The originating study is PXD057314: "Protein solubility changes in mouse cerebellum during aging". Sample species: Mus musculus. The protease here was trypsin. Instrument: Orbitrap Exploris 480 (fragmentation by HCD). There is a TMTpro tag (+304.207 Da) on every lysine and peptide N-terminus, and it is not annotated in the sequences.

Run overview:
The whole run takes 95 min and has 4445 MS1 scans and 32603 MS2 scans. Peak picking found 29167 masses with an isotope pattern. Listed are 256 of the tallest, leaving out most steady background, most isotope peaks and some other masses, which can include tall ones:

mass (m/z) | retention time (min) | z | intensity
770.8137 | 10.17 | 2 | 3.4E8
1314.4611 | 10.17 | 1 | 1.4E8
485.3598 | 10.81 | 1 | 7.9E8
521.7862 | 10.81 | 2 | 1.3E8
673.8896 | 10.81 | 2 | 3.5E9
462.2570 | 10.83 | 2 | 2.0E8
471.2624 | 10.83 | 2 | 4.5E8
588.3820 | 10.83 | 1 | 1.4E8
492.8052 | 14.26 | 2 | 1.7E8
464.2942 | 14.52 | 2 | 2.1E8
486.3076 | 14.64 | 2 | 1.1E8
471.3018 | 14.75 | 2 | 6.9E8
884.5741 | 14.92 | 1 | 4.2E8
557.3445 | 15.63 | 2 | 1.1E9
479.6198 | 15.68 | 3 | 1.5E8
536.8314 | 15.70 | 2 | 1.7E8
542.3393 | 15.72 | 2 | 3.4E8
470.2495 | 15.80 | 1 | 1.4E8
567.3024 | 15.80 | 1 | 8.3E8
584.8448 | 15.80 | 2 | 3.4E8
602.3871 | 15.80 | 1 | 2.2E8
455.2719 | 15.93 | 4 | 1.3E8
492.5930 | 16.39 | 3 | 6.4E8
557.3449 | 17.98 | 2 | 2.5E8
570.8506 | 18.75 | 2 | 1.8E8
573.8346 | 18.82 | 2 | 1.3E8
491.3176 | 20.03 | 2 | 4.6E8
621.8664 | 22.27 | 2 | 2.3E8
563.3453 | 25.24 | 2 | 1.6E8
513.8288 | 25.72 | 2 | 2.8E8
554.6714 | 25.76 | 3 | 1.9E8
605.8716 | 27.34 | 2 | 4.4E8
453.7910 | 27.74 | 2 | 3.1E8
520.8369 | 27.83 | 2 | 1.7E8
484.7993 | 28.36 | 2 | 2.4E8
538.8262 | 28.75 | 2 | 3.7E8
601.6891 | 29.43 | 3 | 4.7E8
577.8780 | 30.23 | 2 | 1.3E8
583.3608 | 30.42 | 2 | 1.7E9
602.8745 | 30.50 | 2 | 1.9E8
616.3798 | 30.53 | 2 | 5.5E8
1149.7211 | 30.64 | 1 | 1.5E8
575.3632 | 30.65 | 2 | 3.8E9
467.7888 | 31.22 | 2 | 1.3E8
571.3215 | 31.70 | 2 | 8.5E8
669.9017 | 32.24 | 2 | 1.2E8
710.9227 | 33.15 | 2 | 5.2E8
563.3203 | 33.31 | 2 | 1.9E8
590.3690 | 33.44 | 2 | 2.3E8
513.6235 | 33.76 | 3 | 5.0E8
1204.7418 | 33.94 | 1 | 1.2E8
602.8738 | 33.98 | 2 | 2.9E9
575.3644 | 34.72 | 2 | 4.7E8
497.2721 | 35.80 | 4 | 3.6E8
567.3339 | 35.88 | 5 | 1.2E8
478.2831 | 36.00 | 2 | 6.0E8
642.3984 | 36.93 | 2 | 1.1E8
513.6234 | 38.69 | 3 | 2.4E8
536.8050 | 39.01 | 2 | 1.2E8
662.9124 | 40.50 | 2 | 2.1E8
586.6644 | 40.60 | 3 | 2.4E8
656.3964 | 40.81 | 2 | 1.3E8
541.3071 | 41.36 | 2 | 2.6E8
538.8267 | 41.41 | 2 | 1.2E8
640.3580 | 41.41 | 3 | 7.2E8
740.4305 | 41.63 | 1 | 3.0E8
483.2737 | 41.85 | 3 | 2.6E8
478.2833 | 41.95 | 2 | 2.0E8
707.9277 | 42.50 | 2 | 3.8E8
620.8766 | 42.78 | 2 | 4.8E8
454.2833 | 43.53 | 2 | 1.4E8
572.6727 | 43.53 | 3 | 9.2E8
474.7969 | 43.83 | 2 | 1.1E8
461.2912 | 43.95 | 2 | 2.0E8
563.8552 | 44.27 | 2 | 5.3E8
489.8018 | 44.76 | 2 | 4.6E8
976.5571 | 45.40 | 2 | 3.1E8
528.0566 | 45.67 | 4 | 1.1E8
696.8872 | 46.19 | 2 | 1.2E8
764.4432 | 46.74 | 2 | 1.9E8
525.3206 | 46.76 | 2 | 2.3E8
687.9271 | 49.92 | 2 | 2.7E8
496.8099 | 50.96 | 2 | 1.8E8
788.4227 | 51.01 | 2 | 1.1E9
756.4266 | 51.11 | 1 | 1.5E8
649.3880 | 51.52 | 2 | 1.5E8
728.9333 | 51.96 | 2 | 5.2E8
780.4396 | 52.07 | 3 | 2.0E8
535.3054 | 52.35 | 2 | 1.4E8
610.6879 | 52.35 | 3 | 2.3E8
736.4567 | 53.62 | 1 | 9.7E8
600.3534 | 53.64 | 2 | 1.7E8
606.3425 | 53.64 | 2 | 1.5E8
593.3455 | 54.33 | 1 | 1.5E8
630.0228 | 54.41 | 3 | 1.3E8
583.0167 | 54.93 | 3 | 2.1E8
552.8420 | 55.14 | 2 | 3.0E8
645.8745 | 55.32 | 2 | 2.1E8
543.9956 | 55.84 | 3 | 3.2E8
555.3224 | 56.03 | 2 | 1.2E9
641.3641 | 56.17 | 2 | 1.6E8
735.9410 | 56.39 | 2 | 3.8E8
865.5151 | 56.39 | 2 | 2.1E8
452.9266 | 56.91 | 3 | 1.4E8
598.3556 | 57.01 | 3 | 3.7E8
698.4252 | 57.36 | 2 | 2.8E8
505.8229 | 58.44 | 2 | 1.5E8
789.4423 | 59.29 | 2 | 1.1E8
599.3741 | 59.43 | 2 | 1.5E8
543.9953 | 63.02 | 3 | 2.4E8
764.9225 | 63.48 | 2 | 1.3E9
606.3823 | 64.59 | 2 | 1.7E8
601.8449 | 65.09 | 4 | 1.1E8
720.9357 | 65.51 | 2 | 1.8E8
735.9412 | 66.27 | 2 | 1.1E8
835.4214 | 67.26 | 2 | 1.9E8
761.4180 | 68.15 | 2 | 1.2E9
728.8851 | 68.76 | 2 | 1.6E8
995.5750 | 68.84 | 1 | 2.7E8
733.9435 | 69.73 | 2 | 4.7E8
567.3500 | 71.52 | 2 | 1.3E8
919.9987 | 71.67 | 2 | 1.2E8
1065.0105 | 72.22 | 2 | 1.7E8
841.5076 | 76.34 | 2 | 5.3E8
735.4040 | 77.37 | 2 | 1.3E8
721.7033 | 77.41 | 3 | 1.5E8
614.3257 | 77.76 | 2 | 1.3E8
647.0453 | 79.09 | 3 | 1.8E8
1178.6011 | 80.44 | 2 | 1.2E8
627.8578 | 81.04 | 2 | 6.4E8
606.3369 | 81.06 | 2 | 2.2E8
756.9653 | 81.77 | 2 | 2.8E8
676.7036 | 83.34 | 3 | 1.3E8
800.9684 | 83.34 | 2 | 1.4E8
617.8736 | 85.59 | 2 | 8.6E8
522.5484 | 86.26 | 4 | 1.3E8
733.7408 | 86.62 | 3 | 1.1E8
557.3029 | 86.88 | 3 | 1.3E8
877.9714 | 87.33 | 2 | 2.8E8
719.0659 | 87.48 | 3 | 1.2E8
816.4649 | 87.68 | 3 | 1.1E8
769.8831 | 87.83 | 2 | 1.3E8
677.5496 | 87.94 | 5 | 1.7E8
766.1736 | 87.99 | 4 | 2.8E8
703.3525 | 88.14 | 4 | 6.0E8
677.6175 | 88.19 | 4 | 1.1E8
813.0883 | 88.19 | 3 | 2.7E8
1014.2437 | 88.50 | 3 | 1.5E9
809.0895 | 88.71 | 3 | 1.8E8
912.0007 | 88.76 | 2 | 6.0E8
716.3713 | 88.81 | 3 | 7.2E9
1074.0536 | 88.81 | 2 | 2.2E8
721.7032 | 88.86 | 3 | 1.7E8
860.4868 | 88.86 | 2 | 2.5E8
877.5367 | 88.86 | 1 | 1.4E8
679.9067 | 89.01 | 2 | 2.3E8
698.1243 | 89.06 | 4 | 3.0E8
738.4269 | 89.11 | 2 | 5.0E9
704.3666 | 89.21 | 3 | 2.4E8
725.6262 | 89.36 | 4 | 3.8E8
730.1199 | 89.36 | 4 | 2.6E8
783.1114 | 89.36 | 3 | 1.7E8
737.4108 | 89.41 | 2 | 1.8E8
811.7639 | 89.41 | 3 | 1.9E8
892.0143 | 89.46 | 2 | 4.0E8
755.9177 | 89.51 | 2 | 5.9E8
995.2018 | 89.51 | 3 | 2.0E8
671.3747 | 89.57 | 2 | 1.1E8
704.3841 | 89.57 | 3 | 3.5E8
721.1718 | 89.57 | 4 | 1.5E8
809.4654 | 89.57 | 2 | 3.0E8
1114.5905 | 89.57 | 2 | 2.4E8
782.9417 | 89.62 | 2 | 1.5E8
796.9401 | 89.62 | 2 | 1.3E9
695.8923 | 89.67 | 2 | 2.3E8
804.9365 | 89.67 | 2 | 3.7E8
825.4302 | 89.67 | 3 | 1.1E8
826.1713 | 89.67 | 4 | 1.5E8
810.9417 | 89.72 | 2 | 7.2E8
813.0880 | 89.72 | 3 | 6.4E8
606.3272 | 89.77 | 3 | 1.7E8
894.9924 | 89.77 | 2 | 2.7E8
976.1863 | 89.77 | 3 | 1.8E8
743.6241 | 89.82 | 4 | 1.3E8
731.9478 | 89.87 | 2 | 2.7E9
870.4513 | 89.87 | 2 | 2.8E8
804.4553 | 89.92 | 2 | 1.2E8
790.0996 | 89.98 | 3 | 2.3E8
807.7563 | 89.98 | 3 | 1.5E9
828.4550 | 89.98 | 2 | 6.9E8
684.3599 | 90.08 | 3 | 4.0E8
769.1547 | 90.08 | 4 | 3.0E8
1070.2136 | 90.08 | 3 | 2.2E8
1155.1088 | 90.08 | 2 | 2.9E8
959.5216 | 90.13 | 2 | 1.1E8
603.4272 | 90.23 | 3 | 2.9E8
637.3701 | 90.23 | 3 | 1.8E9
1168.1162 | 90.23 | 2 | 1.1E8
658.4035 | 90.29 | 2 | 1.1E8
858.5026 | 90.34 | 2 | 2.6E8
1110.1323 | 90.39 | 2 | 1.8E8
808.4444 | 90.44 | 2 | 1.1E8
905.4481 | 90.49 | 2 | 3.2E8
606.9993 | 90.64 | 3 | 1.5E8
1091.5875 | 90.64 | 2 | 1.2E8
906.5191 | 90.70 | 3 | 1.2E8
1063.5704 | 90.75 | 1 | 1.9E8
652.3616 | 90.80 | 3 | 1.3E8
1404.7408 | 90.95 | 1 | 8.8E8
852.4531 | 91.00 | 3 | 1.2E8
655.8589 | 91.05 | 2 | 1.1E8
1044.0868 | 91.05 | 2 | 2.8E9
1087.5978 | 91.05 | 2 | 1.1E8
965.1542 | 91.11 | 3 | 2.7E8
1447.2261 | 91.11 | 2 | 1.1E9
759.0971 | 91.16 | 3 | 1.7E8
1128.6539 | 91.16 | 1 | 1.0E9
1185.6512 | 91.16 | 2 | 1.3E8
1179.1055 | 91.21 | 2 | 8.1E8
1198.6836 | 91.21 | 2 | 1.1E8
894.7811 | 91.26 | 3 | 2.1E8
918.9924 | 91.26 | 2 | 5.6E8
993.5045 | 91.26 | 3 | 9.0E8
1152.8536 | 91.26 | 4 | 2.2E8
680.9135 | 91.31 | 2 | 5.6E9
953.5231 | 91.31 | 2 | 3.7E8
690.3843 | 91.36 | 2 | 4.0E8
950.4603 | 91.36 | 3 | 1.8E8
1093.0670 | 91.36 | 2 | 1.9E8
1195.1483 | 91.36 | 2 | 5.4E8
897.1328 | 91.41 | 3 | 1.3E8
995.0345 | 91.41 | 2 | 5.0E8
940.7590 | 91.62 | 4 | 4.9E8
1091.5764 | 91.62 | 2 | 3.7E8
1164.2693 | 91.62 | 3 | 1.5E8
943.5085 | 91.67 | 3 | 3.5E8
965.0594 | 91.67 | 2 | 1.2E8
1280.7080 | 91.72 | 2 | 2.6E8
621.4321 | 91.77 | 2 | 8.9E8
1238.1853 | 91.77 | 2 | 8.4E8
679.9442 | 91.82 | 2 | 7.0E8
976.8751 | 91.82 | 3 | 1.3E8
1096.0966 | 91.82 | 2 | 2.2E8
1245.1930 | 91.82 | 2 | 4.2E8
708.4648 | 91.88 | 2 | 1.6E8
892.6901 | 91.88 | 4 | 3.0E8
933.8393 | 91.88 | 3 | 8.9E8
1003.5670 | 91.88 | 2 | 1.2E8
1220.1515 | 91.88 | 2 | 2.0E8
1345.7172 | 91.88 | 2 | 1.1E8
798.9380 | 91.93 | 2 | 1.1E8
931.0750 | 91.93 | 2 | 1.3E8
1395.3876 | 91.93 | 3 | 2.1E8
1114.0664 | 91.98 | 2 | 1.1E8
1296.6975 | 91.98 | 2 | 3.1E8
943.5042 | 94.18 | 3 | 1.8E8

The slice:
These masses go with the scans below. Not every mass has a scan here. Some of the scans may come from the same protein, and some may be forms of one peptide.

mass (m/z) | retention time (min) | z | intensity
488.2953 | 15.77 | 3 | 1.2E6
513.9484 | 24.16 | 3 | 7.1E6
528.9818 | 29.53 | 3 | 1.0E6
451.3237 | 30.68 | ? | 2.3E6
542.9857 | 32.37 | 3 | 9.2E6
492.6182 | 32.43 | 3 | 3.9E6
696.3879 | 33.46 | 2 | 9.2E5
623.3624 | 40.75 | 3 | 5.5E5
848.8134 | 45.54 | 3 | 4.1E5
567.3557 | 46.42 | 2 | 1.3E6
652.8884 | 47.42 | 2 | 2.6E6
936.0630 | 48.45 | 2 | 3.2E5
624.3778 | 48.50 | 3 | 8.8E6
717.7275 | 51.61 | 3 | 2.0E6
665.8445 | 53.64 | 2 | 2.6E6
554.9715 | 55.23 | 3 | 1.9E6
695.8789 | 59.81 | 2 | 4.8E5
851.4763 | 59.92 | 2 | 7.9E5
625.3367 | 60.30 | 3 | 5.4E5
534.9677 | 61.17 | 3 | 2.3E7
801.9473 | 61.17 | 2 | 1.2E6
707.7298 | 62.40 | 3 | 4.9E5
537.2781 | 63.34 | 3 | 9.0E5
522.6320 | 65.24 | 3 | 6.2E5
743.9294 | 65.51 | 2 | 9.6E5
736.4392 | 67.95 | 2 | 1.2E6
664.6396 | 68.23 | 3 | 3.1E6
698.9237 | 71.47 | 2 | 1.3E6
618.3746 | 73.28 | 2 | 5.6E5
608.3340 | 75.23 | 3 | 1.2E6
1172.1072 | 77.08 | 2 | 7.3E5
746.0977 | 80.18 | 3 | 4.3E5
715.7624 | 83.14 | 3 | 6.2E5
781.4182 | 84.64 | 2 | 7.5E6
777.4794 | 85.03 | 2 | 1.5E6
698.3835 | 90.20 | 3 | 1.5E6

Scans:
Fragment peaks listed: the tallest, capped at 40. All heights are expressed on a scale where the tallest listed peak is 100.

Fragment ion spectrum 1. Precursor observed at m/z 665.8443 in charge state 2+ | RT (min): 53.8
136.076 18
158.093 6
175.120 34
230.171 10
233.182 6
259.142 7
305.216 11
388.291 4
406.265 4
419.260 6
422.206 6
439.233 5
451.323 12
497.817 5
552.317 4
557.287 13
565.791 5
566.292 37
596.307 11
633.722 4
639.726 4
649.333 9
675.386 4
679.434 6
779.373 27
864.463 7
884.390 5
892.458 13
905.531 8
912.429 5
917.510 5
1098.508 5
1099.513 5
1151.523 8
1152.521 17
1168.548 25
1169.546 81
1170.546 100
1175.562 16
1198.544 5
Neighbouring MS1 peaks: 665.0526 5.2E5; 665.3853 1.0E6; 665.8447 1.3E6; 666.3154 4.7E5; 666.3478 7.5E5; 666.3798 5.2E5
Peak identities: immonium Y 136.08, y1-NH3 158.09, y1 175.12, y2-NH3 259.14, whole tag 305.22, b1 419.26, y3-NH3 422.21, y3 439.23, y4 552.32, y5-NH3 649.33, b4 779.37, a5 864.46, b5 892.46, y7 912.43
Potential peptides:
* NMDNLYTR 0.98
Source protein: Netrin-G2 (Ntng2, Q8R4F1)

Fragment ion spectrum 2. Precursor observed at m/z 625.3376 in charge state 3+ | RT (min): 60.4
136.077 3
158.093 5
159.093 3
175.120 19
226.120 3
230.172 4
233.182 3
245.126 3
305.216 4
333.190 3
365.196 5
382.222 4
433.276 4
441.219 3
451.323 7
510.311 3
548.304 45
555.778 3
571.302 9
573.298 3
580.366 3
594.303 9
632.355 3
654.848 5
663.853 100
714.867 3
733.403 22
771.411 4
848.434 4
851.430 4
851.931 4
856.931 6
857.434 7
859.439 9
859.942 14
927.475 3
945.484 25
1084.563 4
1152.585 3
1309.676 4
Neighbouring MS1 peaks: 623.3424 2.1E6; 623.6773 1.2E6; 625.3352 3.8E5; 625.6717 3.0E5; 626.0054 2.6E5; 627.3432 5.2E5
Peak identities: y1-NH3 158.09, immonium W 159.09, y1 175.12, int. PQ 226.12, y2-NH3 245.13, whole tag 305.22, y3 333.19, int. PQR 382.22, b1 433.28, b2 548.30, b7²⁺ 571.30, int. PQRPD 594.30, y5 632.36, y11-H2O²⁺ 654.85, y11²⁺ 663.85, b9²⁺ 714.87, y6 733.40, b10²⁺ 771.41, y7 848.43, y8-H2O 927.48, y8 945.48, y9-NH3 1084.56, y11-NH3 1309.68
Potential peptides:
* QDPQRPDTWLASR 0.99
Source protein: E3 ubiquitin-protein ligase TM129 (Tmem129, Q8K304)

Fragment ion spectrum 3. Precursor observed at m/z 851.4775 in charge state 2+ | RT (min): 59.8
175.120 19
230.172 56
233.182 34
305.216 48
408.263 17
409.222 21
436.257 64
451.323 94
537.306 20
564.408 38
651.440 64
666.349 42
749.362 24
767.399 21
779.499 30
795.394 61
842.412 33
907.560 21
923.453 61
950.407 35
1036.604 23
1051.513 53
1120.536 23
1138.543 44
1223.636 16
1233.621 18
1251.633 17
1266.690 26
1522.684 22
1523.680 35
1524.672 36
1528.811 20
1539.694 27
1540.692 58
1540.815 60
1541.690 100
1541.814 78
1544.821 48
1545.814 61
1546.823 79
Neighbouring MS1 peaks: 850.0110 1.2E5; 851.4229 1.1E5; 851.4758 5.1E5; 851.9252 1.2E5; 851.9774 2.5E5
Peak identities: whole tag 305.22, a1 408.26, b1 436.26, y1 451.32, b2 537.31, y2 564.41, y3 651.44, b3 666.35, a4 767.40, y4 779.50, b4 795.39, y5 907.56, b5 923.45, y6 1036.60, b6 1051.51, b7-H2O 1120.54, b7 1138.54, a8 1223.64, b8-H2O 1233.62, b8 1251.63, y8 1266.69
Potential peptides:
* MTEEQQSLK 0.99
Source protein: Intraflagellar transport protein 74 homolog (Ift74, Q8BKE9)

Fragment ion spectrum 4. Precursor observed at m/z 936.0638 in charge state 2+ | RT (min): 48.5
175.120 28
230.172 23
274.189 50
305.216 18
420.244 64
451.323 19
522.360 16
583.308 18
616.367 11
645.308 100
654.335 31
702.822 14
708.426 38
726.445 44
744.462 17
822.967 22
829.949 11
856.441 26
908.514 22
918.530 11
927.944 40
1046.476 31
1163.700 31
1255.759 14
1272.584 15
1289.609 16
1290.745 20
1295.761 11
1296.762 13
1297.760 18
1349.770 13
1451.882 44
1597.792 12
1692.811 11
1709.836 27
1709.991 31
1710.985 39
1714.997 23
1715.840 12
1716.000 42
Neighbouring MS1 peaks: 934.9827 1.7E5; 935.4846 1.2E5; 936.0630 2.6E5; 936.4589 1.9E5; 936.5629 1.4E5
Peak identities: whole tag 305.22, b1 420.24, y1 451.32, y2 522.36, b3 616.37, y4 708.43, y8²⁺ 726.45, int. PVKD 744.46, b5 1163.70, y6 1255.76, b7 1349.77, y8 1451.88
Potential peptides:
* DPVKDGEAK 0.99
Source protein: V-type proton ATPase catalytic subunit A (Atp6v1a, P50516)

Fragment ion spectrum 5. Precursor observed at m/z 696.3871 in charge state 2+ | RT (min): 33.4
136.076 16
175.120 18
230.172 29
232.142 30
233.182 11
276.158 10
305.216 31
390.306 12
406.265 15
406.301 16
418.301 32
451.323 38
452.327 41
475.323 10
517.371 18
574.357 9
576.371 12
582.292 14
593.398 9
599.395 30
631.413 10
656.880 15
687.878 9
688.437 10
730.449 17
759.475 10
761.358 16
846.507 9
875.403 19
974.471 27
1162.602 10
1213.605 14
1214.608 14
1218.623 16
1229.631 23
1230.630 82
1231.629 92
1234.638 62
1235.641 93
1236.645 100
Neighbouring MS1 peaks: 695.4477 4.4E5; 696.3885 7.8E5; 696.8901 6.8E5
Peak identities: y1 175.12, y2 232.14, whole tag 305.22, a1 390.31, b1 418.30, b2 517.37, b3 631.41, precursor-NH3²⁺ 687.88, b4 688.44, b5 759.48, y8 761.36, b6 846.51, y9 875.40, y10 974.47
Potential peptides:
* LVNGASANEGR 0.99
Source protein: Galectin-3-binding protein (Lgals3bp, Q07797)

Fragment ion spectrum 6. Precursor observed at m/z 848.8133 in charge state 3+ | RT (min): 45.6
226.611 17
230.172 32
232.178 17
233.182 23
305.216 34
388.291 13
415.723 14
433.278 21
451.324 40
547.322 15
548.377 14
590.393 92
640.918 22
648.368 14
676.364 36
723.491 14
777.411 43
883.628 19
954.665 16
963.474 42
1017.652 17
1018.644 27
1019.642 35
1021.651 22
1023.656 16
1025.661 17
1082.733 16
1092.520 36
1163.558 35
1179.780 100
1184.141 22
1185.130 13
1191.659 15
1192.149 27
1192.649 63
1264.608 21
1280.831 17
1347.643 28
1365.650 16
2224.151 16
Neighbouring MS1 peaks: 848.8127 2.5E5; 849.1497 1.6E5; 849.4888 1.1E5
Peak identities: whole tag 305.22, b1 433.28, y1 451.32, b2 547.32, y5²⁺ 590.39, y6²⁺ 640.92, a3 648.37, b3 676.36, b4 777.41, y2 883.63, y3 954.67, b6 963.47, y4 1082.73, b7 1092.52, b8 1163.56, y5 1179.78, b9 1264.61, y6 1280.83, b10-H2O 1347.64, b10 1365.65
Potential peptides:
* QNETADEATTPQAKK 0.99
Source protein: Nucleolar and coiled-body phosphoprotein 1 (Nolc1, E9Q5C9)

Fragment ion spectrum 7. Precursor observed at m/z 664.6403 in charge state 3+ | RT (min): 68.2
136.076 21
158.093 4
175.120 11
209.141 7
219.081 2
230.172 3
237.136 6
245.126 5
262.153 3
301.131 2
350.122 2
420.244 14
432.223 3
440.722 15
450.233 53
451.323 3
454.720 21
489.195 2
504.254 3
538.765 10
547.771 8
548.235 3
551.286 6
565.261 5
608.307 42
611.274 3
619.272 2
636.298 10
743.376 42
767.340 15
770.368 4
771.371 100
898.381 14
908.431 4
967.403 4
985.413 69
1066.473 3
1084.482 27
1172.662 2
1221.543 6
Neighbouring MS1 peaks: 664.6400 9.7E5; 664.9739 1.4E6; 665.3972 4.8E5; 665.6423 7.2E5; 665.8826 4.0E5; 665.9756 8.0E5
Peak identities: immonium Y 136.08, y1-NH3 158.09, y1 175.12, int. HV-CO 209.14, int. SM 219.08, int. HV 237.14, y2-NH3 245.13, y2 262.15, int. YH 301.13, int. SMM 350.12, b1 420.24, y4-H2O 432.22, y4 450.23, b5²⁺ 454.72, int. MGYH 489.20, b6²⁺ 504.25, b7-H2O²⁺ 538.77, b7²⁺ 547.77, y5-NH3 548.24, b2 551.29, y5 565.26, b3 608.31, y11²⁺ 611.27, y6-NH3 619.27, y6 636.30, a4 743.38, y7 767.34, b4 771.37, y8 898.38, b5 908.43, y9-H2O 967.40, y9 985.41, y10-H2O 1066.47, y10 1084.48, y11 1221.54
Potential peptides:
* DMGYHVSMMADSTSR 0.99
Source protein: V-type proton ATPase catalytic subunit A (Atp6v1a, P50516)

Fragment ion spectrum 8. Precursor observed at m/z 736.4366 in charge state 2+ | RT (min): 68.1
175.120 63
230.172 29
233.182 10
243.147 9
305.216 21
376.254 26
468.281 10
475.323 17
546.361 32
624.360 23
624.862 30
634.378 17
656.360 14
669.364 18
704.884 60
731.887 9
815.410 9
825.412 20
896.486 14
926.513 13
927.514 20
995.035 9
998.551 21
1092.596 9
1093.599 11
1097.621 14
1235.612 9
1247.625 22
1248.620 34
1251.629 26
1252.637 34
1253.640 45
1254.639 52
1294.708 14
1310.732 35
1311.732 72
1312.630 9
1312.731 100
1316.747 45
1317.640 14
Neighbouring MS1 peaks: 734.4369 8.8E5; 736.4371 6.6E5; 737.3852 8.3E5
Peak identities: y1 175.12, whole tag 305.22, b1 376.25, b2 475.32, b3 546.36, y8 926.51
Potential peptides:
* AVAPQQGLLDR 0.90
Source protein: Zinc finger MYM-type protein 4 (Zmym4, A2A791)

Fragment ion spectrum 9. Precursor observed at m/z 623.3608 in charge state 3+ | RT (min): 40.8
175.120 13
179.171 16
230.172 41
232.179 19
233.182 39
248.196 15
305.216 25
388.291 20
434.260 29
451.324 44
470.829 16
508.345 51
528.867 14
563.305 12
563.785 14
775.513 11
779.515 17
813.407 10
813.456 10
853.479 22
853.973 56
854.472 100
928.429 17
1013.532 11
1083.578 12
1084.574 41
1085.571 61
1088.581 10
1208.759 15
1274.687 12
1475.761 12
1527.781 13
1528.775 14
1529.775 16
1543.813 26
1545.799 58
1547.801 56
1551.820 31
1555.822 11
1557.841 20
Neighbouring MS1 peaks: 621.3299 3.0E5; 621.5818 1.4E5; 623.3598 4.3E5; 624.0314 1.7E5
Peak identities: whole tag 305.22, b1 434.26, y1 451.32, y3²⁺ 470.83, y2 508.35, b2 563.31, b4 813.41, b5 928.43
Potential peptides:
* EEYSDKGK 0.99
Source protein: Cyclin-dependent kinase 11B (Cdk11b, P24788)

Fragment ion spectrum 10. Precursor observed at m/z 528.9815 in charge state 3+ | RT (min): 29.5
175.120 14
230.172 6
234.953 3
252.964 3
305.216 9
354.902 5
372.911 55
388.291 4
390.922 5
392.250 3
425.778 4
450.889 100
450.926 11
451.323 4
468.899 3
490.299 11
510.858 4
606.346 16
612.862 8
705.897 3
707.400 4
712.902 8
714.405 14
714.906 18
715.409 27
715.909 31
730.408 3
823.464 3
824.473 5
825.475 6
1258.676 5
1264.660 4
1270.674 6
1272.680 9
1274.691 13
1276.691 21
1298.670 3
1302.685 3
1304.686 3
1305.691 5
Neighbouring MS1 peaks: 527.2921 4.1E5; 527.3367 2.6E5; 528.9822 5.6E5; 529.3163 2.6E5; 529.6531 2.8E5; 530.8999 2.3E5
Peak identities: y1 175.12, whole tag 305.22, b1 392.25, y5²⁺ 425.78, y6²⁺ 490.30, b3 606.35, b6²⁺ 612.86
Potential peptides:
* SVDEGKVSR 0.90
Source protein: SEC23-interacting protein (Sec23ip, Q6NZC7)

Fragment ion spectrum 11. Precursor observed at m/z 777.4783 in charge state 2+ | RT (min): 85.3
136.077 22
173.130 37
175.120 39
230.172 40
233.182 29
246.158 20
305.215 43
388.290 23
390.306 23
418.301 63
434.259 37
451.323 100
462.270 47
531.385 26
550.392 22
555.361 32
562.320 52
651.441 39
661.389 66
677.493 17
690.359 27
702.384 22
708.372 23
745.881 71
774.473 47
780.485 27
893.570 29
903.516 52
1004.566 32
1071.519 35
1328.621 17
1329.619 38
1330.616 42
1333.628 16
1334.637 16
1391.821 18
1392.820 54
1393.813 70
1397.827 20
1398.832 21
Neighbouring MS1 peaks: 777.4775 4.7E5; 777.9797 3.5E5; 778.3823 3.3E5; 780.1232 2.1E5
Peak identities: whole tag 305.22, b1 434.26, y1 451.32, y2 550.39, b2 562.32, y3 651.44, b3 661.39, b4 774.47, y4 780.49, y5 893.57, b5 903.52, b6 1004.57
Potential peptides:
* EQVLETVK 0.99
Source protein: Glutamyl aminopeptidase (Enpep, P16406)

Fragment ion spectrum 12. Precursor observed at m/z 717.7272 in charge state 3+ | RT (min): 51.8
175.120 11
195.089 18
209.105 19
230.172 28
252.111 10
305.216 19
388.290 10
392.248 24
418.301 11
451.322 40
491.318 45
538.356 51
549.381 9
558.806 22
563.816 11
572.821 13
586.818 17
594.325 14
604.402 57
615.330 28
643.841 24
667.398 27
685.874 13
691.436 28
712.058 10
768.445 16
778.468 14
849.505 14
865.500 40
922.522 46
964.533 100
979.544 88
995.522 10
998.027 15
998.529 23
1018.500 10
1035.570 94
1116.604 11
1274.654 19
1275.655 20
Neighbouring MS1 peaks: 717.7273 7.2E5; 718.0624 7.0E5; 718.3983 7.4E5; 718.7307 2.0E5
Peak identities: int. HG 195.09, int. AH 209.11, int. HGG 252.11, whole tag 305.22, b1 392.25, y1 451.32, b2 491.32, y2 538.36, y8²⁺ 558.81, b9²⁺ 586.82, y9²⁺ 594.33, b3 604.40, b10²⁺ 615.33, b11²⁺ 643.84, y3 667.40, b4 691.44, precursor-NH3³⁺ 712.06, y4 768.45, b5 778.47, b6 849.51, y5 865.50, y6 922.52, b7 964.53, y7 979.54, b8 1035.57, y8 1116.60
Potential peptides:
* SVISSADAHGGPTESK 0.99
Source protein: Zinc finger protein 638 (Znf638, Q61464)

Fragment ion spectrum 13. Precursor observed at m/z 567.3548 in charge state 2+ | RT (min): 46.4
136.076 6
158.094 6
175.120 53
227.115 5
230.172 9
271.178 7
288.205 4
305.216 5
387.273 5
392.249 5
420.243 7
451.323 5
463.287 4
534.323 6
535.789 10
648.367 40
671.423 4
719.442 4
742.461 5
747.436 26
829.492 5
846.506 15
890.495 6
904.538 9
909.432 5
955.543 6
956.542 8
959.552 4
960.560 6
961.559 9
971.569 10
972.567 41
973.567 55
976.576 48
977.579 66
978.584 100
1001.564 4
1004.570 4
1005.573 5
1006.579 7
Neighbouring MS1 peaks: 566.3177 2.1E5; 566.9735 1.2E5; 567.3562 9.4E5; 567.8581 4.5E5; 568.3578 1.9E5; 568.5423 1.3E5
Peak identities: y1-NH3 158.09, y1 175.12, y2-NH3 271.18, y2 288.21, whole tag 305.22, y3 387.27, b1 392.25, b2 463.29, b3 534.32, b4 648.37, y6 671.42, a5 719.44, y7 742.46, b5 747.44, b6 846.51
Potential peptides:
* SAANVVIR 0.99
Source protein: E3 ubiquitin-protein ligase TM129 (Tmem129, Q8K304)

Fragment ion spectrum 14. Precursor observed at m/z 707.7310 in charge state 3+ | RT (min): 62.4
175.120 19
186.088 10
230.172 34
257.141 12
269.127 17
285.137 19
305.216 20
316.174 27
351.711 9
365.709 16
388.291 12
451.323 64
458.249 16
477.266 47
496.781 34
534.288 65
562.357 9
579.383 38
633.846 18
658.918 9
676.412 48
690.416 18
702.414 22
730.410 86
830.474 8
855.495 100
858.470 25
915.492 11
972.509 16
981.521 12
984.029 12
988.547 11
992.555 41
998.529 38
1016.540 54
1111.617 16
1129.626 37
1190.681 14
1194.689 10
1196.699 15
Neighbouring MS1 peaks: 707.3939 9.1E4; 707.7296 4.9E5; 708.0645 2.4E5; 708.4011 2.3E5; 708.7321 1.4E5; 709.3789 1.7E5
Peak identities: int. QG 186.09, int. HF-CO 257.14, int. HF 285.14, whole tag 305.22, y1 451.32, b2 477.27, y5²⁺ 496.78, b3 534.29, y2-NH3 562.36, y2 579.38, b10²⁺ 633.85, y3-H2O 690.42, a5 702.41, b5 730.41, a6 830.47, y4 855.50, b6 858.47, b7 915.49, a8 988.55, y5 992.56, b8-H2O 998.53, b8 1016.54, b9-H2O 1111.62, b9 1129.63
Potential peptides:
* GDGPVQGTIHFEQK 0.99
Source protein: Superoxide dismutase [Cu-Zn] (Sod1, P08228)

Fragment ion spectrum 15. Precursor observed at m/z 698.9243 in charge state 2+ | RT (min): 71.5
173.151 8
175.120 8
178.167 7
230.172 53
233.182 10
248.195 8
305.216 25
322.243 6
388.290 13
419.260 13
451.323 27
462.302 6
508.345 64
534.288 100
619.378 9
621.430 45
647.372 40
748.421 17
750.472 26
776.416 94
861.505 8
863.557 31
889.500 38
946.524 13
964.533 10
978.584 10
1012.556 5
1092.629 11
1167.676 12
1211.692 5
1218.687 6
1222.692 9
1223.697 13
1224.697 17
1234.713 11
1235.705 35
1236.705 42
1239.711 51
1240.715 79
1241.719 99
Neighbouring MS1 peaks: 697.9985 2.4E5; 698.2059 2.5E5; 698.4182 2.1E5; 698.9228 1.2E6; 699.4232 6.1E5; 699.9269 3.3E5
Peak identities: whole tag 305.22, b1 419.26, y1 451.32, y2 508.35, b2 534.29, a3 619.38, y3 621.43, b3 647.37, a4 748.42, y4 750.47, b4 776.42, a5 861.51, y5 863.56, b5 889.50, b6 946.52, y6 978.58
Potential peptides:
* NDLELGK 0.99
Source protein: Zinc finger protein 638 (Znf638, Q61464)

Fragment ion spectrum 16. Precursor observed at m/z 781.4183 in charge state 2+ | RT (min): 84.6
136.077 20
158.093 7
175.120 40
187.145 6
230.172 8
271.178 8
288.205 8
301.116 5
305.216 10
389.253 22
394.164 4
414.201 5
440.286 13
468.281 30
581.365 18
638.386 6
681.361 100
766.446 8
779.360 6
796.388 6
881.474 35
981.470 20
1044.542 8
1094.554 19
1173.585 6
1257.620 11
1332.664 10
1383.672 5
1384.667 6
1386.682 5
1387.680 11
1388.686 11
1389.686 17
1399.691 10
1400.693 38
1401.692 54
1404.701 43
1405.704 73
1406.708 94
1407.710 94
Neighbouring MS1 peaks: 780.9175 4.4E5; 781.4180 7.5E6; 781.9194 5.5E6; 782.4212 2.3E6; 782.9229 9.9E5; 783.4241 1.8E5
Peak identities: immonium Y 136.08, y1-NH3 158.09, y1 175.12, y2-NH3 271.18, y2 288.21, int. GQD 301.12, whole tag 305.22, y3 389.25, int. YET 394.16, int. LGQD 414.20, a1 440.29, b1 468.28, b2 581.37, b3 638.39, y5 681.36, b4 766.45, y6-NH3 779.36, y6 796.39, b5 881.47, y8 981.47, b6 1044.54, y9 1094.55, b7 1173.59
Potential peptides:
* YLGQDYETLR 0.99
Source protein: Calpain-1 catalytic subunit (Capn1, O35350)

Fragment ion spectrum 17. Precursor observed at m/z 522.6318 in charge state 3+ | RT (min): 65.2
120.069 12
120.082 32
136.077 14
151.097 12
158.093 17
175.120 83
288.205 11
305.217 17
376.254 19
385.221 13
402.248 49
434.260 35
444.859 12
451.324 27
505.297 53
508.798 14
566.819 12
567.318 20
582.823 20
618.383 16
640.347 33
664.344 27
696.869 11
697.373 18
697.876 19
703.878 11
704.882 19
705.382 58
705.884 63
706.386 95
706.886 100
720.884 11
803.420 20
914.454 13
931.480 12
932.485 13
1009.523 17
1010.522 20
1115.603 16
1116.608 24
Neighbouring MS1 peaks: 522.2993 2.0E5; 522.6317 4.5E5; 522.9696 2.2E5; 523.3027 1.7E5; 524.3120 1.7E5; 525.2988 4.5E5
Peak identities: immonium F 120.08, y1-NH3 158.09, y1 175.12, y2 288.21, whole tag 305.22, y3-NH3 385.22, y3 402.25, b1 434.26, b2 505.30, y9²⁺ 566.82, b7²⁺ 582.82, b3 618.38, y5 664.34, y6-NH3 803.42, y7-NH3 931.48, y7-NH3 M+1 932.49, y9-NH3 1115.60
Potential peptides:
* EAIQRFDNLR 0.99
Source protein: Coatomer subunit beta (Copb1, Q9JIF7)

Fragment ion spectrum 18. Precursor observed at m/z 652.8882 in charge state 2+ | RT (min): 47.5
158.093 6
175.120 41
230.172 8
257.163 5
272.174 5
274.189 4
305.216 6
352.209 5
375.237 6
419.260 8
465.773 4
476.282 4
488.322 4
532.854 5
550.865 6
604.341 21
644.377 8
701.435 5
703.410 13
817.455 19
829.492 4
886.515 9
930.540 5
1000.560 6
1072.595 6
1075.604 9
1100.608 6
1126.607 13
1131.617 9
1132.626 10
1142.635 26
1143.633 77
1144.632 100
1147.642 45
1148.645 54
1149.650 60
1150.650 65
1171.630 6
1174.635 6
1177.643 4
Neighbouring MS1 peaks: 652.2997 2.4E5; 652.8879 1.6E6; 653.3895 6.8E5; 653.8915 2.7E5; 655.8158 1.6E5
Peak identities: y1-NH3 158.09, y1 175.12, y2-NH3 257.16, y2 274.19, whole tag 305.22, y3 375.24, b1 419.26, b2 476.28, y4 488.32, b3 604.34, precursor-NH3²⁺ 644.38, y6 701.44, b4 703.41, b5 817.46, y7 829.49, y8 886.52, b6 930.54
Potential peptides:
* NGQVNLTVR 0.99
Source protein: Membrane-associated guanylate kinase, WW and PDZ domain-containing protein 2 (Magi2, Q9WVQ1)

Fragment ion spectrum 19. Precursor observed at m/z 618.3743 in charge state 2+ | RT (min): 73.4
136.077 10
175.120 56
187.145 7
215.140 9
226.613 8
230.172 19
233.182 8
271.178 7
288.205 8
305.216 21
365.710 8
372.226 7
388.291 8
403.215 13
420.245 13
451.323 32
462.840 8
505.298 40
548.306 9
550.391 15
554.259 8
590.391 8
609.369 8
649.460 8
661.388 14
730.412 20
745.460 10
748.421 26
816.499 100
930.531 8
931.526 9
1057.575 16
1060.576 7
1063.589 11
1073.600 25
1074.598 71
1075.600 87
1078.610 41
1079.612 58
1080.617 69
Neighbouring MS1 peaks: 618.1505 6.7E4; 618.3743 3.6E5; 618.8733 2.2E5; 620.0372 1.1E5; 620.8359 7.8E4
Peak identities: y1 175.12, y2-NH3 271.18, y2 288.21, whole tag 305.22, y3-NH3 372.23, b1 420.25, b3 548.31, precursor-H2O²⁺ 609.37, b4 661.39, b5-H2O 730.41, y7 745.46, b5 748.42, y8 816.50, b7-H2O 930.53, b7-H2O M+1 931.53
Potential peptides:
* DAGLSVTLR 0.95
Source protein: Membrane-associated guanylate kinase, WW and PDZ domain-containing protein 2 (Magi2, Q9WVQ1)

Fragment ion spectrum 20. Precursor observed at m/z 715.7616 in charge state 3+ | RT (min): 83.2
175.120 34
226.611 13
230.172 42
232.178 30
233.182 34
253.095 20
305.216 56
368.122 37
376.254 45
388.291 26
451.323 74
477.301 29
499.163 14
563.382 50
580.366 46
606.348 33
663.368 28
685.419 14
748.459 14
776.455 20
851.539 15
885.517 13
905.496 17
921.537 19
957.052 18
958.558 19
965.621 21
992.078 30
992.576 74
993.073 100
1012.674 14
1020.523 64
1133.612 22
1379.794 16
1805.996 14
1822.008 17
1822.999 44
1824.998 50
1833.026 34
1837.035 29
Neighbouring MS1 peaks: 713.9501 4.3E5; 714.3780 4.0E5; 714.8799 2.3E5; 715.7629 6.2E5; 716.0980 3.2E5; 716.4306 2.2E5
Peak identities: whole tag 305.22, b1 376.25, y1 451.32, b2 477.30, y4²⁺ 563.38, y2 580.37, b3 606.35, b4 663.37, y6²⁺ 685.42, a5 748.46, b5 776.46, y10²⁺ 885.52, b6 905.50, y3 1012.67, b7 1020.52, b8 1133.61
Potential peptides:
* ATEGIEDIKEK 0.99
Source protein: Zinc finger MYM-type protein 4 (Zmym4, A2A791)

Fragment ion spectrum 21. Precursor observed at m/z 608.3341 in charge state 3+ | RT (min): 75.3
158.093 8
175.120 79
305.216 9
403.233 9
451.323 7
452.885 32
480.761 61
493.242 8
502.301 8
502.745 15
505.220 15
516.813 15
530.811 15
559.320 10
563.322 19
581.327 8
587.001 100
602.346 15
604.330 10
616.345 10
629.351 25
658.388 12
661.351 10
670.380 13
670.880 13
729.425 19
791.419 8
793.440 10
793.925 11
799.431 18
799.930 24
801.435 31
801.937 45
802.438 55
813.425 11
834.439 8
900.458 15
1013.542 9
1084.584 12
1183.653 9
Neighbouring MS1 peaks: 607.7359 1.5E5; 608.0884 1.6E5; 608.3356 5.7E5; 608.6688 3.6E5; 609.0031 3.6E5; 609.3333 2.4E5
Peak identities: y1-NH3 158.09, y1 175.12, whole tag 305.22, y3 403.23, y4 502.30, b7²⁺ 530.81, b2-NH3 559.32, precursor-CH4SO³⁺ 587.00, b8²⁺ 604.33, y5 616.35, b3-NH3 658.39, b9²⁺ 661.35, b4-NH3 729.43, y7-CH4SO 813.43, y8-CH4SO 900.46, y9-CH4SO 1013.54, y10-CH4SO 1084.58, y11-CH4SO 1183.65
Potential peptides:
* DRVALSNM[Oxidation]NVIDR 0.90
Source protein: Puromycin-sensitive aminopeptidase (Npepps, Q11011)

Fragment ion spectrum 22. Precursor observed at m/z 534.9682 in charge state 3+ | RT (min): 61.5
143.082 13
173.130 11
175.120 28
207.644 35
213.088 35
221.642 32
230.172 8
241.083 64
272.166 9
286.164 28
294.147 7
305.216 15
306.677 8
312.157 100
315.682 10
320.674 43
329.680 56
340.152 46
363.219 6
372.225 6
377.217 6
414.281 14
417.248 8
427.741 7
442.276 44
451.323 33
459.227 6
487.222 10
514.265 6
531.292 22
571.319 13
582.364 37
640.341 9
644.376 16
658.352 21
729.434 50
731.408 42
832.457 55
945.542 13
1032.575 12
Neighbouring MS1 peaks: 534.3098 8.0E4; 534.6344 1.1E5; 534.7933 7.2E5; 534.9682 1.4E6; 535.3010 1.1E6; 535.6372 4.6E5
Peak identities: y1 175.12, b1²⁺ 221.64, b2²⁺ 286.16, whole tag 305.22, b3-H2O²⁺ 320.67, b3²⁺ 329.68, b4-H2O²⁺ 377.22, a1 414.28, y3 417.25, b5-H2O²⁺ 427.74, b1 442.28, y4-NH3 514.27, y4 531.29, b2 571.32, b3-H2O 640.34, y5 644.38, b3 658.35, y6 731.41, y7 832.46, y8 945.54, y9 1032.58
Potential peptides:
* HESLTSLNLER 0.99
Source protein: Protein FAM162A (Fam162a, Q9D6U8)

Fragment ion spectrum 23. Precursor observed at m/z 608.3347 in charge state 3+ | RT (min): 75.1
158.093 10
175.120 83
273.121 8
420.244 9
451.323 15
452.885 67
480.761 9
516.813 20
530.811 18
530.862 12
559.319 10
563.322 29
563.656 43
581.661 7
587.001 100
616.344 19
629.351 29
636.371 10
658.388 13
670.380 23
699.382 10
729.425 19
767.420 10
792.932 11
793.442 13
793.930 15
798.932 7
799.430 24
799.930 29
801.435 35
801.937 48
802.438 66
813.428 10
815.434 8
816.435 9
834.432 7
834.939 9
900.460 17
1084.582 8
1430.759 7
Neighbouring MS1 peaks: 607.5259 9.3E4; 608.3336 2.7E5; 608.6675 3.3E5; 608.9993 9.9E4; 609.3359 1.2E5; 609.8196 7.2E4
Same precursor as scan 21 and at about the same time. Shared peaks include that scan's b7²⁺, y1 and y5.
Peak identities: y1-NH3 158.09, y1 175.12, y2-NH3 273.12, b1 420.24, b7²⁺ 530.81, b2-NH3 559.32, precursor-CH4SO³⁺ 587.00, y5 616.34, b3-NH3 658.39, y6-CH4SO 699.38, b4-NH3 729.43, b11²⁺ 767.42, y7-CH4SO 813.43, b12-NH3²⁺ 816.44, y8-CH4SO 900.46, y10-CH4SO 1084.58
Potential peptides:
* DRVALSNM[Oxidation]NVIDR 0.90
Source protein: Puromycin-sensitive aminopeptidase (Npepps, Q11011)

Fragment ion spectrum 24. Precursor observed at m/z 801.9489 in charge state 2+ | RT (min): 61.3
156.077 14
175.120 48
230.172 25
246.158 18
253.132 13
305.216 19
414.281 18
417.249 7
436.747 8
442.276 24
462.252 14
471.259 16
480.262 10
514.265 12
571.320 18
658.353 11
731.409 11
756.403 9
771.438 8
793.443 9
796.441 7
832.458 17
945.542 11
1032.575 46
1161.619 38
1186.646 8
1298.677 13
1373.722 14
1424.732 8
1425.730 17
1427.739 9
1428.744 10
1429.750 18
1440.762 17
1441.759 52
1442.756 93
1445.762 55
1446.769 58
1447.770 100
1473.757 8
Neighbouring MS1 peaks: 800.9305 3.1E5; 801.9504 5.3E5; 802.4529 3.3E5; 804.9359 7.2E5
The same neutral mass as scan 22, in a different charge state and at about the same time. Shared peaks include scan 22's b2, b3, y1, y3, y6, y7, y8 and y9.
Peak identities: y1 175.12, whole tag 305.22, a1 414.28, y3 417.25, b5²⁺ 436.75, b1 442.28, b6-H2O²⁺ 471.26, b6²⁺ 480.26, y4-NH3 514.27, b2 571.32, b3 658.35, y6 731.41, b4 771.44, y7 832.46, y8 945.54, y9 1032.58, y10 1161.62, b8 1186.65
Potential peptides:
* HESLTSLNLER 0.99
Source protein: Protein FAM162A (Fam162a, Q9D6U8)

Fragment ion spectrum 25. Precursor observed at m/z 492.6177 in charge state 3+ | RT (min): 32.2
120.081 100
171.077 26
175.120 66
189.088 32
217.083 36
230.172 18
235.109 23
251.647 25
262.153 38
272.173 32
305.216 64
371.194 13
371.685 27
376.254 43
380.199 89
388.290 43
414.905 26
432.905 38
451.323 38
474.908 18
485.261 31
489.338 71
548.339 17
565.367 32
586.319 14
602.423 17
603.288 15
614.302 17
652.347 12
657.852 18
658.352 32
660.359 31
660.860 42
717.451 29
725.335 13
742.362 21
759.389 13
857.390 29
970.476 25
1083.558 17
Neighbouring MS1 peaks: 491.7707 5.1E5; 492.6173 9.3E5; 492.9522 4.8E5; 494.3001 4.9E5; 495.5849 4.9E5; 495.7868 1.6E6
Peak identities: y1 175.12, y4²⁺ 251.65, whole tag 305.22, y6-H2O²⁺ 371.19, y6-NH3²⁺ 371.69, b1 376.25, y6²⁺ 380.20, y4-NH3 485.26, b2 489.34, b3 602.42, y5-NH3 614.30, b4 717.45, y6-NH3 742.36, y6 759.39, y7-NH3 857.39, y8-NH3 970.48, y9-NH3 1083.56
Potential peptides:
* ALLDQEGNRR 0.99
Source protein: RAS guanyl-releasing protein 2 (Rasgrp2, Q9QUG9)

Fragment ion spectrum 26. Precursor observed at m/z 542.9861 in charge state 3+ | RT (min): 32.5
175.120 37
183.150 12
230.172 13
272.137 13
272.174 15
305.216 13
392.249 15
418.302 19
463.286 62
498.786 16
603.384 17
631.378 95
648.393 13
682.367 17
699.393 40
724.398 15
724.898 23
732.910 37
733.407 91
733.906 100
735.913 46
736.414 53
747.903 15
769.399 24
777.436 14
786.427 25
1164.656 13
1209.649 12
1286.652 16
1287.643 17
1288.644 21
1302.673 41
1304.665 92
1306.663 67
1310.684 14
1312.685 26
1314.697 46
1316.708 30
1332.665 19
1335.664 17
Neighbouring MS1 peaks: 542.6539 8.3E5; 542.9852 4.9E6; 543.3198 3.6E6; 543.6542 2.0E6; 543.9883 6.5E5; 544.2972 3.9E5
Peak identities: y1 175.12, y2-NH3 272.14, whole tag 305.22, b1 418.30, b3 648.39, b4 777.44, y7 1209.65
Potential peptides:
* LTEEEKNR 0.90
Source protein: Alpha-S2-casein (CSN1S2, P02663, Bos taurus), a common contaminant

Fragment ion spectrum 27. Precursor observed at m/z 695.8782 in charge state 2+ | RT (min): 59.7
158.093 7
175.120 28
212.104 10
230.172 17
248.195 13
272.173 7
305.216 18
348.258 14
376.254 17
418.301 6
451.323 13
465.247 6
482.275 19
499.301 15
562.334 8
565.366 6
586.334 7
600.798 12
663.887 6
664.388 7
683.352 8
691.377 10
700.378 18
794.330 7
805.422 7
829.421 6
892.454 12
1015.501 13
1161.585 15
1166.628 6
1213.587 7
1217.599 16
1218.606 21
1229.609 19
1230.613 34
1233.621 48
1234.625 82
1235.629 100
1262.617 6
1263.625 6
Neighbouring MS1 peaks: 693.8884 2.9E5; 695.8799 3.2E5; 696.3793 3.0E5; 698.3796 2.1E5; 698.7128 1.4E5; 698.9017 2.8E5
Peak identities: y1-NH3 158.09, y1 175.12, whole tag 305.22, a1 348.26, b1 376.25, y4-NH3 482.28, y4 499.30, b2 562.33, y5 586.33, y6-NH3 683.35, b3 691.38, y6 700.38, b4 805.42, y7 829.42, b5 892.45, y8 1015.50
Potential peptides:
* AWENSPNLR 0.99
Source protein: Protein PRRC2C (Prrc2c, Q3TLH4)

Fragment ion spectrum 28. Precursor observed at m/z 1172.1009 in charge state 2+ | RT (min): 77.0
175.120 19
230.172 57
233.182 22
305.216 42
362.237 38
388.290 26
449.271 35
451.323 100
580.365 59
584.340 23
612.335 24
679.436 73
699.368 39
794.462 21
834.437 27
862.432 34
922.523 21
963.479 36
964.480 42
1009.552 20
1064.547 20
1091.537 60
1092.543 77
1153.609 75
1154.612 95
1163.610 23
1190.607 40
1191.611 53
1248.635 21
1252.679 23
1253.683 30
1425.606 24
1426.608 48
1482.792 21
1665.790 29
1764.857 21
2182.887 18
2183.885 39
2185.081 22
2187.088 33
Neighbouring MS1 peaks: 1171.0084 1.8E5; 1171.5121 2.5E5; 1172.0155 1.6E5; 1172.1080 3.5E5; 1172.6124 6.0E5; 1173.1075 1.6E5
Peak identities: whole tag 305.22, b1 362.24, b2 449.27, y1 451.32, y2 580.37, a3 584.34, b3 612.34, y3 679.44, b4 699.37, y4 794.46, a5 834.44, b5 862.43, y6 922.52, b6 963.48, b6 M+1 964.48, y7 1009.55, b7 1091.54, b7 M+1 1092.54, y9 1153.61, y9 M+1 1154.61, b8 1190.61, b8 M+1 1191.61, y10 1252.68, y10 M+1 1253.68
Potential peptides:
* GSYSYTQVGSSGADVEK 0.90
Source protein: Spermine oxidase (Smox, Q99K82)

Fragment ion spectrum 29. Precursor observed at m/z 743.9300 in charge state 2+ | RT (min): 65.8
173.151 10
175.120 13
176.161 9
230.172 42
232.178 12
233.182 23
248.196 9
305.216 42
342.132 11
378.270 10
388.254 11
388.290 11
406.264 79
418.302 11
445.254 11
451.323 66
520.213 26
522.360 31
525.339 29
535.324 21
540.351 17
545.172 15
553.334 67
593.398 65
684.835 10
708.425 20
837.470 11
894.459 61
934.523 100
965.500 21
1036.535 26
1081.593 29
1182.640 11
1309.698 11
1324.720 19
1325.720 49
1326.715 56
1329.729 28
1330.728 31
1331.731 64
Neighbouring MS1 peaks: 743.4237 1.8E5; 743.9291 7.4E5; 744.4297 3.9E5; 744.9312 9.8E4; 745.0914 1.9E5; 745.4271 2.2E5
Peak identities: whole tag 305.22, int. PED 342.13, a1 378.27, b1 406.26, y1 451.32, y2 522.36, a2 525.34, b2-H2O 535.32, b2 553.33, y3 593.40, y4 708.43, y5 837.47, b5 894.46, y6 934.52, b6 965.50, b7 1036.54, y7 1081.59
Potential peptides:
* TFPEDAAK 0.99
Source protein: Ubiquitin carboxyl-terminal hydrolase 54 (Usp54, Q8BL06)

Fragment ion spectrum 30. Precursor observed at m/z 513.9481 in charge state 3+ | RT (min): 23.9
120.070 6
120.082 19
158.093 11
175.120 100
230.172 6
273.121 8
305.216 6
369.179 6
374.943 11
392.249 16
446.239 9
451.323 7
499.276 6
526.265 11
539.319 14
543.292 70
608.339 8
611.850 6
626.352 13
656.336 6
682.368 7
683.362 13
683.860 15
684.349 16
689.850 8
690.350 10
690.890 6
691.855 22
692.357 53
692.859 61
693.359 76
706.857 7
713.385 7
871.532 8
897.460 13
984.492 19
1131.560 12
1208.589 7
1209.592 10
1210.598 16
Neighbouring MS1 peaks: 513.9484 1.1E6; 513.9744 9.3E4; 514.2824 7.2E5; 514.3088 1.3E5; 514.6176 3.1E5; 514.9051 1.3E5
Peak identities: immonium F 120.08, y1-NH3 158.09, y1 175.12, y2-NH3 273.12, whole tag 305.22, int. PGVD 369.18, b1 392.25, y4 446.24, b6²⁺ 499.28, y5-NH3 526.27, b2 539.32, y5 543.29, b3-H2O 608.34, b3 626.35, y6-NH3 682.37, b10²⁺ 683.36, b10²⁺ M+1 683.86, b4 713.39, y8-NH3 897.46, y9-NH3 984.49, y10-NH3 1131.56
Potential peptides:
* SFSSQRPGVDR 0.99
Source protein: Protein PRRC2C (Prrc2c, Q3TLH4)

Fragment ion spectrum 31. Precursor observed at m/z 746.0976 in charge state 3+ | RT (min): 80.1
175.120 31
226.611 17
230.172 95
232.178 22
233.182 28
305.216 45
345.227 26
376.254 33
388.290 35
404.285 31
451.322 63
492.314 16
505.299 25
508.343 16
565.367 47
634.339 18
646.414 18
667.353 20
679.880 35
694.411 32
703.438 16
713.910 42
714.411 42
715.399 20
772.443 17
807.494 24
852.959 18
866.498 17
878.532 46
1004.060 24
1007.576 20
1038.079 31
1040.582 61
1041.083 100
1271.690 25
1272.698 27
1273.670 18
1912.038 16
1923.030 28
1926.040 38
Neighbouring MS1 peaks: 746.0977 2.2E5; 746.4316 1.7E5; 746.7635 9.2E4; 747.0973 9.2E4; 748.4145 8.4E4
Peak identities: whole tag 305.22, b1 376.25, y1 451.32, b2 505.30, y2 565.37, b3 634.34, b6²⁺ 679.88, y3 694.41, b7²⁺ 715.40, y4 807.49, y9²⁺ 866.50, y5 878.53, y6 1007.58
Potential peptides:
* AEEKYEALENK 0.99
Source protein: Structural maintenance of chromosomes protein 2 (Smc2, Q8CG48)

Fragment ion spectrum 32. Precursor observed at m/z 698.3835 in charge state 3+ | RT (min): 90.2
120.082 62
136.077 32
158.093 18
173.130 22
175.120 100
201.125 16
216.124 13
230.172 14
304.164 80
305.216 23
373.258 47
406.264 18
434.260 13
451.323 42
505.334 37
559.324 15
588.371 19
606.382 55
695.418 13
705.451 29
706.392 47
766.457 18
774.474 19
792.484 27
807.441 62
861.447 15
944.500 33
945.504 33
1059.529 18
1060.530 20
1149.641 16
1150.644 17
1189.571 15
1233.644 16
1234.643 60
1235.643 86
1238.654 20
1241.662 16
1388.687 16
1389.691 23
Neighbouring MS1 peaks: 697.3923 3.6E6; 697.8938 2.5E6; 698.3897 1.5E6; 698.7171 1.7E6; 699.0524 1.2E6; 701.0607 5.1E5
Peak identities: immonium F 120.08, y1-NH3 158.09, int. VT-CO 173.13, y1 175.12, int. VT 201.13, whole tag 305.22, y3 373.26, b1 406.26, b2 505.33, y5 559.32, b3-H2O 588.37, b3 606.38, b4 705.45, y6 706.39, b5-H2O 774.47, b5 792.48, y7 807.44, y8 944.50, y8 M+1 945.50, y9 1059.53, y9 M+1 1060.53, b8 1149.64, b8 M+1 1150.64, y12 1388.69, y12 M+1 1389.69
Potential peptides:
* TVTVSLEDHTFADVVR 0.99
Source protein: Protein O-linked-mannose beta-1,4-N-acetylglucosaminyltransferase 2 (Pomgnt2, Q8BW41)

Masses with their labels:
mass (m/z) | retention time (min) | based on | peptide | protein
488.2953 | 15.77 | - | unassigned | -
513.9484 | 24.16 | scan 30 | SFSSQRPGVDR | Prrc2c
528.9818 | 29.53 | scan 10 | SVDEGKVSR | Sec23ip
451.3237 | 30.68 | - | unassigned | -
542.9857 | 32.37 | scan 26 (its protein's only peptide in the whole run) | LTEEEKNR | CSN1S2 of Bos taurus, a contaminant (rests on one peptide)
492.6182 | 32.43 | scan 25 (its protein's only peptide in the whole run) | ALLDQEGNRR | Rasgrp2 (rests on one peptide)
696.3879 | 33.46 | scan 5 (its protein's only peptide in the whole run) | LVNGASANEGR | Lgals3bp (rests on one peptide)
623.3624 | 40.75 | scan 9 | EEYSDKGK | Cdk11b
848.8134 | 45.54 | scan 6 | QNETADEATTPQAKK | Nolc1
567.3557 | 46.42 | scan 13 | SAANVVIR | Tmem129
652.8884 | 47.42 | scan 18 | NGQVNLTVR | Magi2
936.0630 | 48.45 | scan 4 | DPVKDGEAK | Atp6v1a
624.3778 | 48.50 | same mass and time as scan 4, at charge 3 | DPVKDGEAK | Atp6v1a
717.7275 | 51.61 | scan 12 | SVISSADAHGGPTESK | Znf638
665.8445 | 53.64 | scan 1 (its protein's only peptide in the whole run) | NMDNLYTR | Ntng2 (rests on one peptide)
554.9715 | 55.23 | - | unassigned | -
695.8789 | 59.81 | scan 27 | AWENSPNLR | Prrc2c
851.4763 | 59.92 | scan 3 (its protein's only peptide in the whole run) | MTEEQQSLK | Ift74 (rests on one peptide)
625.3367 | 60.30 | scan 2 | QDPQRPDTWLASR | Tmem129
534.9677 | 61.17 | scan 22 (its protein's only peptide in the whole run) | HESLTSLNLER | Fam162a (rests on one peptide)
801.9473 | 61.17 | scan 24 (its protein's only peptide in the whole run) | HESLTSLNLER | Fam162a (rests on one peptide)
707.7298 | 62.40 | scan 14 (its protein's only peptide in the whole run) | GDGPVQGTIHFEQK | Sod1 (rests on one peptide)
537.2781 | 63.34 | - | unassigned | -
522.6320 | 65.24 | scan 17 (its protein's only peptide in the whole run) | EAIQRFDNLR | Copb1 (rests on one peptide)
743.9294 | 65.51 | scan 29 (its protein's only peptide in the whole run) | TFPEDAAK | Usp54 (rests on one peptide)
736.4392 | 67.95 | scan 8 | AVAPQQGLLDR | Zmym4
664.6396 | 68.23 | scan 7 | DMGYHVSMMADSTSR | Atp6v1a
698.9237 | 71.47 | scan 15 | NDLELGK | Znf638
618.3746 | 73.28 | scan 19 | DAGLSVTLR | Magi2
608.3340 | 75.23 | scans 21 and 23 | DRVALSNM[Oxidation]NVIDR | Npepps
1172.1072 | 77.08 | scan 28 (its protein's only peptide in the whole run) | GSYSYTQVGSSGADVEK | Smox (rests on one peptide)
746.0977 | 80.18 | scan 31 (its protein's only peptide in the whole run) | AEEKYEALENK | Smc2 (rests on one peptide)
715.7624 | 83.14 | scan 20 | ATEGIEDIKEK | Zmym4
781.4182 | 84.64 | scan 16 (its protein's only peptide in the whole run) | YLGQDYETLR | Capn1 (rests on one peptide)
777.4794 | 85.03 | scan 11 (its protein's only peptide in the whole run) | EQVLETVK | Enpep (rests on one peptide)
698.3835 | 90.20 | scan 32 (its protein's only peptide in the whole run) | TVTVSLEDHTFADVVR | Pomgnt2 (rests on one peptide)

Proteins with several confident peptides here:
- Scans 2 and 13: 2 peptides of E3 ubiquitin-protein ligase TM129 (Tmem129, Q8K304). These scans cover residues 246-253 and 331-343 of its 362 residues.
- Scans 4 and 7: 2 peptides of V-type proton ATPase catalytic subunit A (Atp6v1a, P50516). These scans cover residues 339-353 and 588-596 of its 617 residues.
- Scans 8 and 20: 2 peptides of Zinc finger MYM-type protein 4 (Zmym4, A2A791). These scans cover residues 261-271 and 1027-1037 of its 1549 residues.
- Scans 12 and 15: 2 peptides of Zinc finger protein 638 (Znf638, Q61464). These scans cover residues 353-368 and 1088-1094 of its 1960 residues.
- Scans 18 and 19: 2 peptides of Membrane-associated guanylate kinase, WW and PDZ domain-containing protein 2 (Magi2, Q9WVQ1). These scans cover residues 850-858 and 996-1004 of its 1275 residues.
- Scans 27 and 30: 2 peptides of Protein PRRC2C (Prrc2c, Q3TLH4). These scans cover residues 1514-1524 and 2208-2216 of its 2846 residues.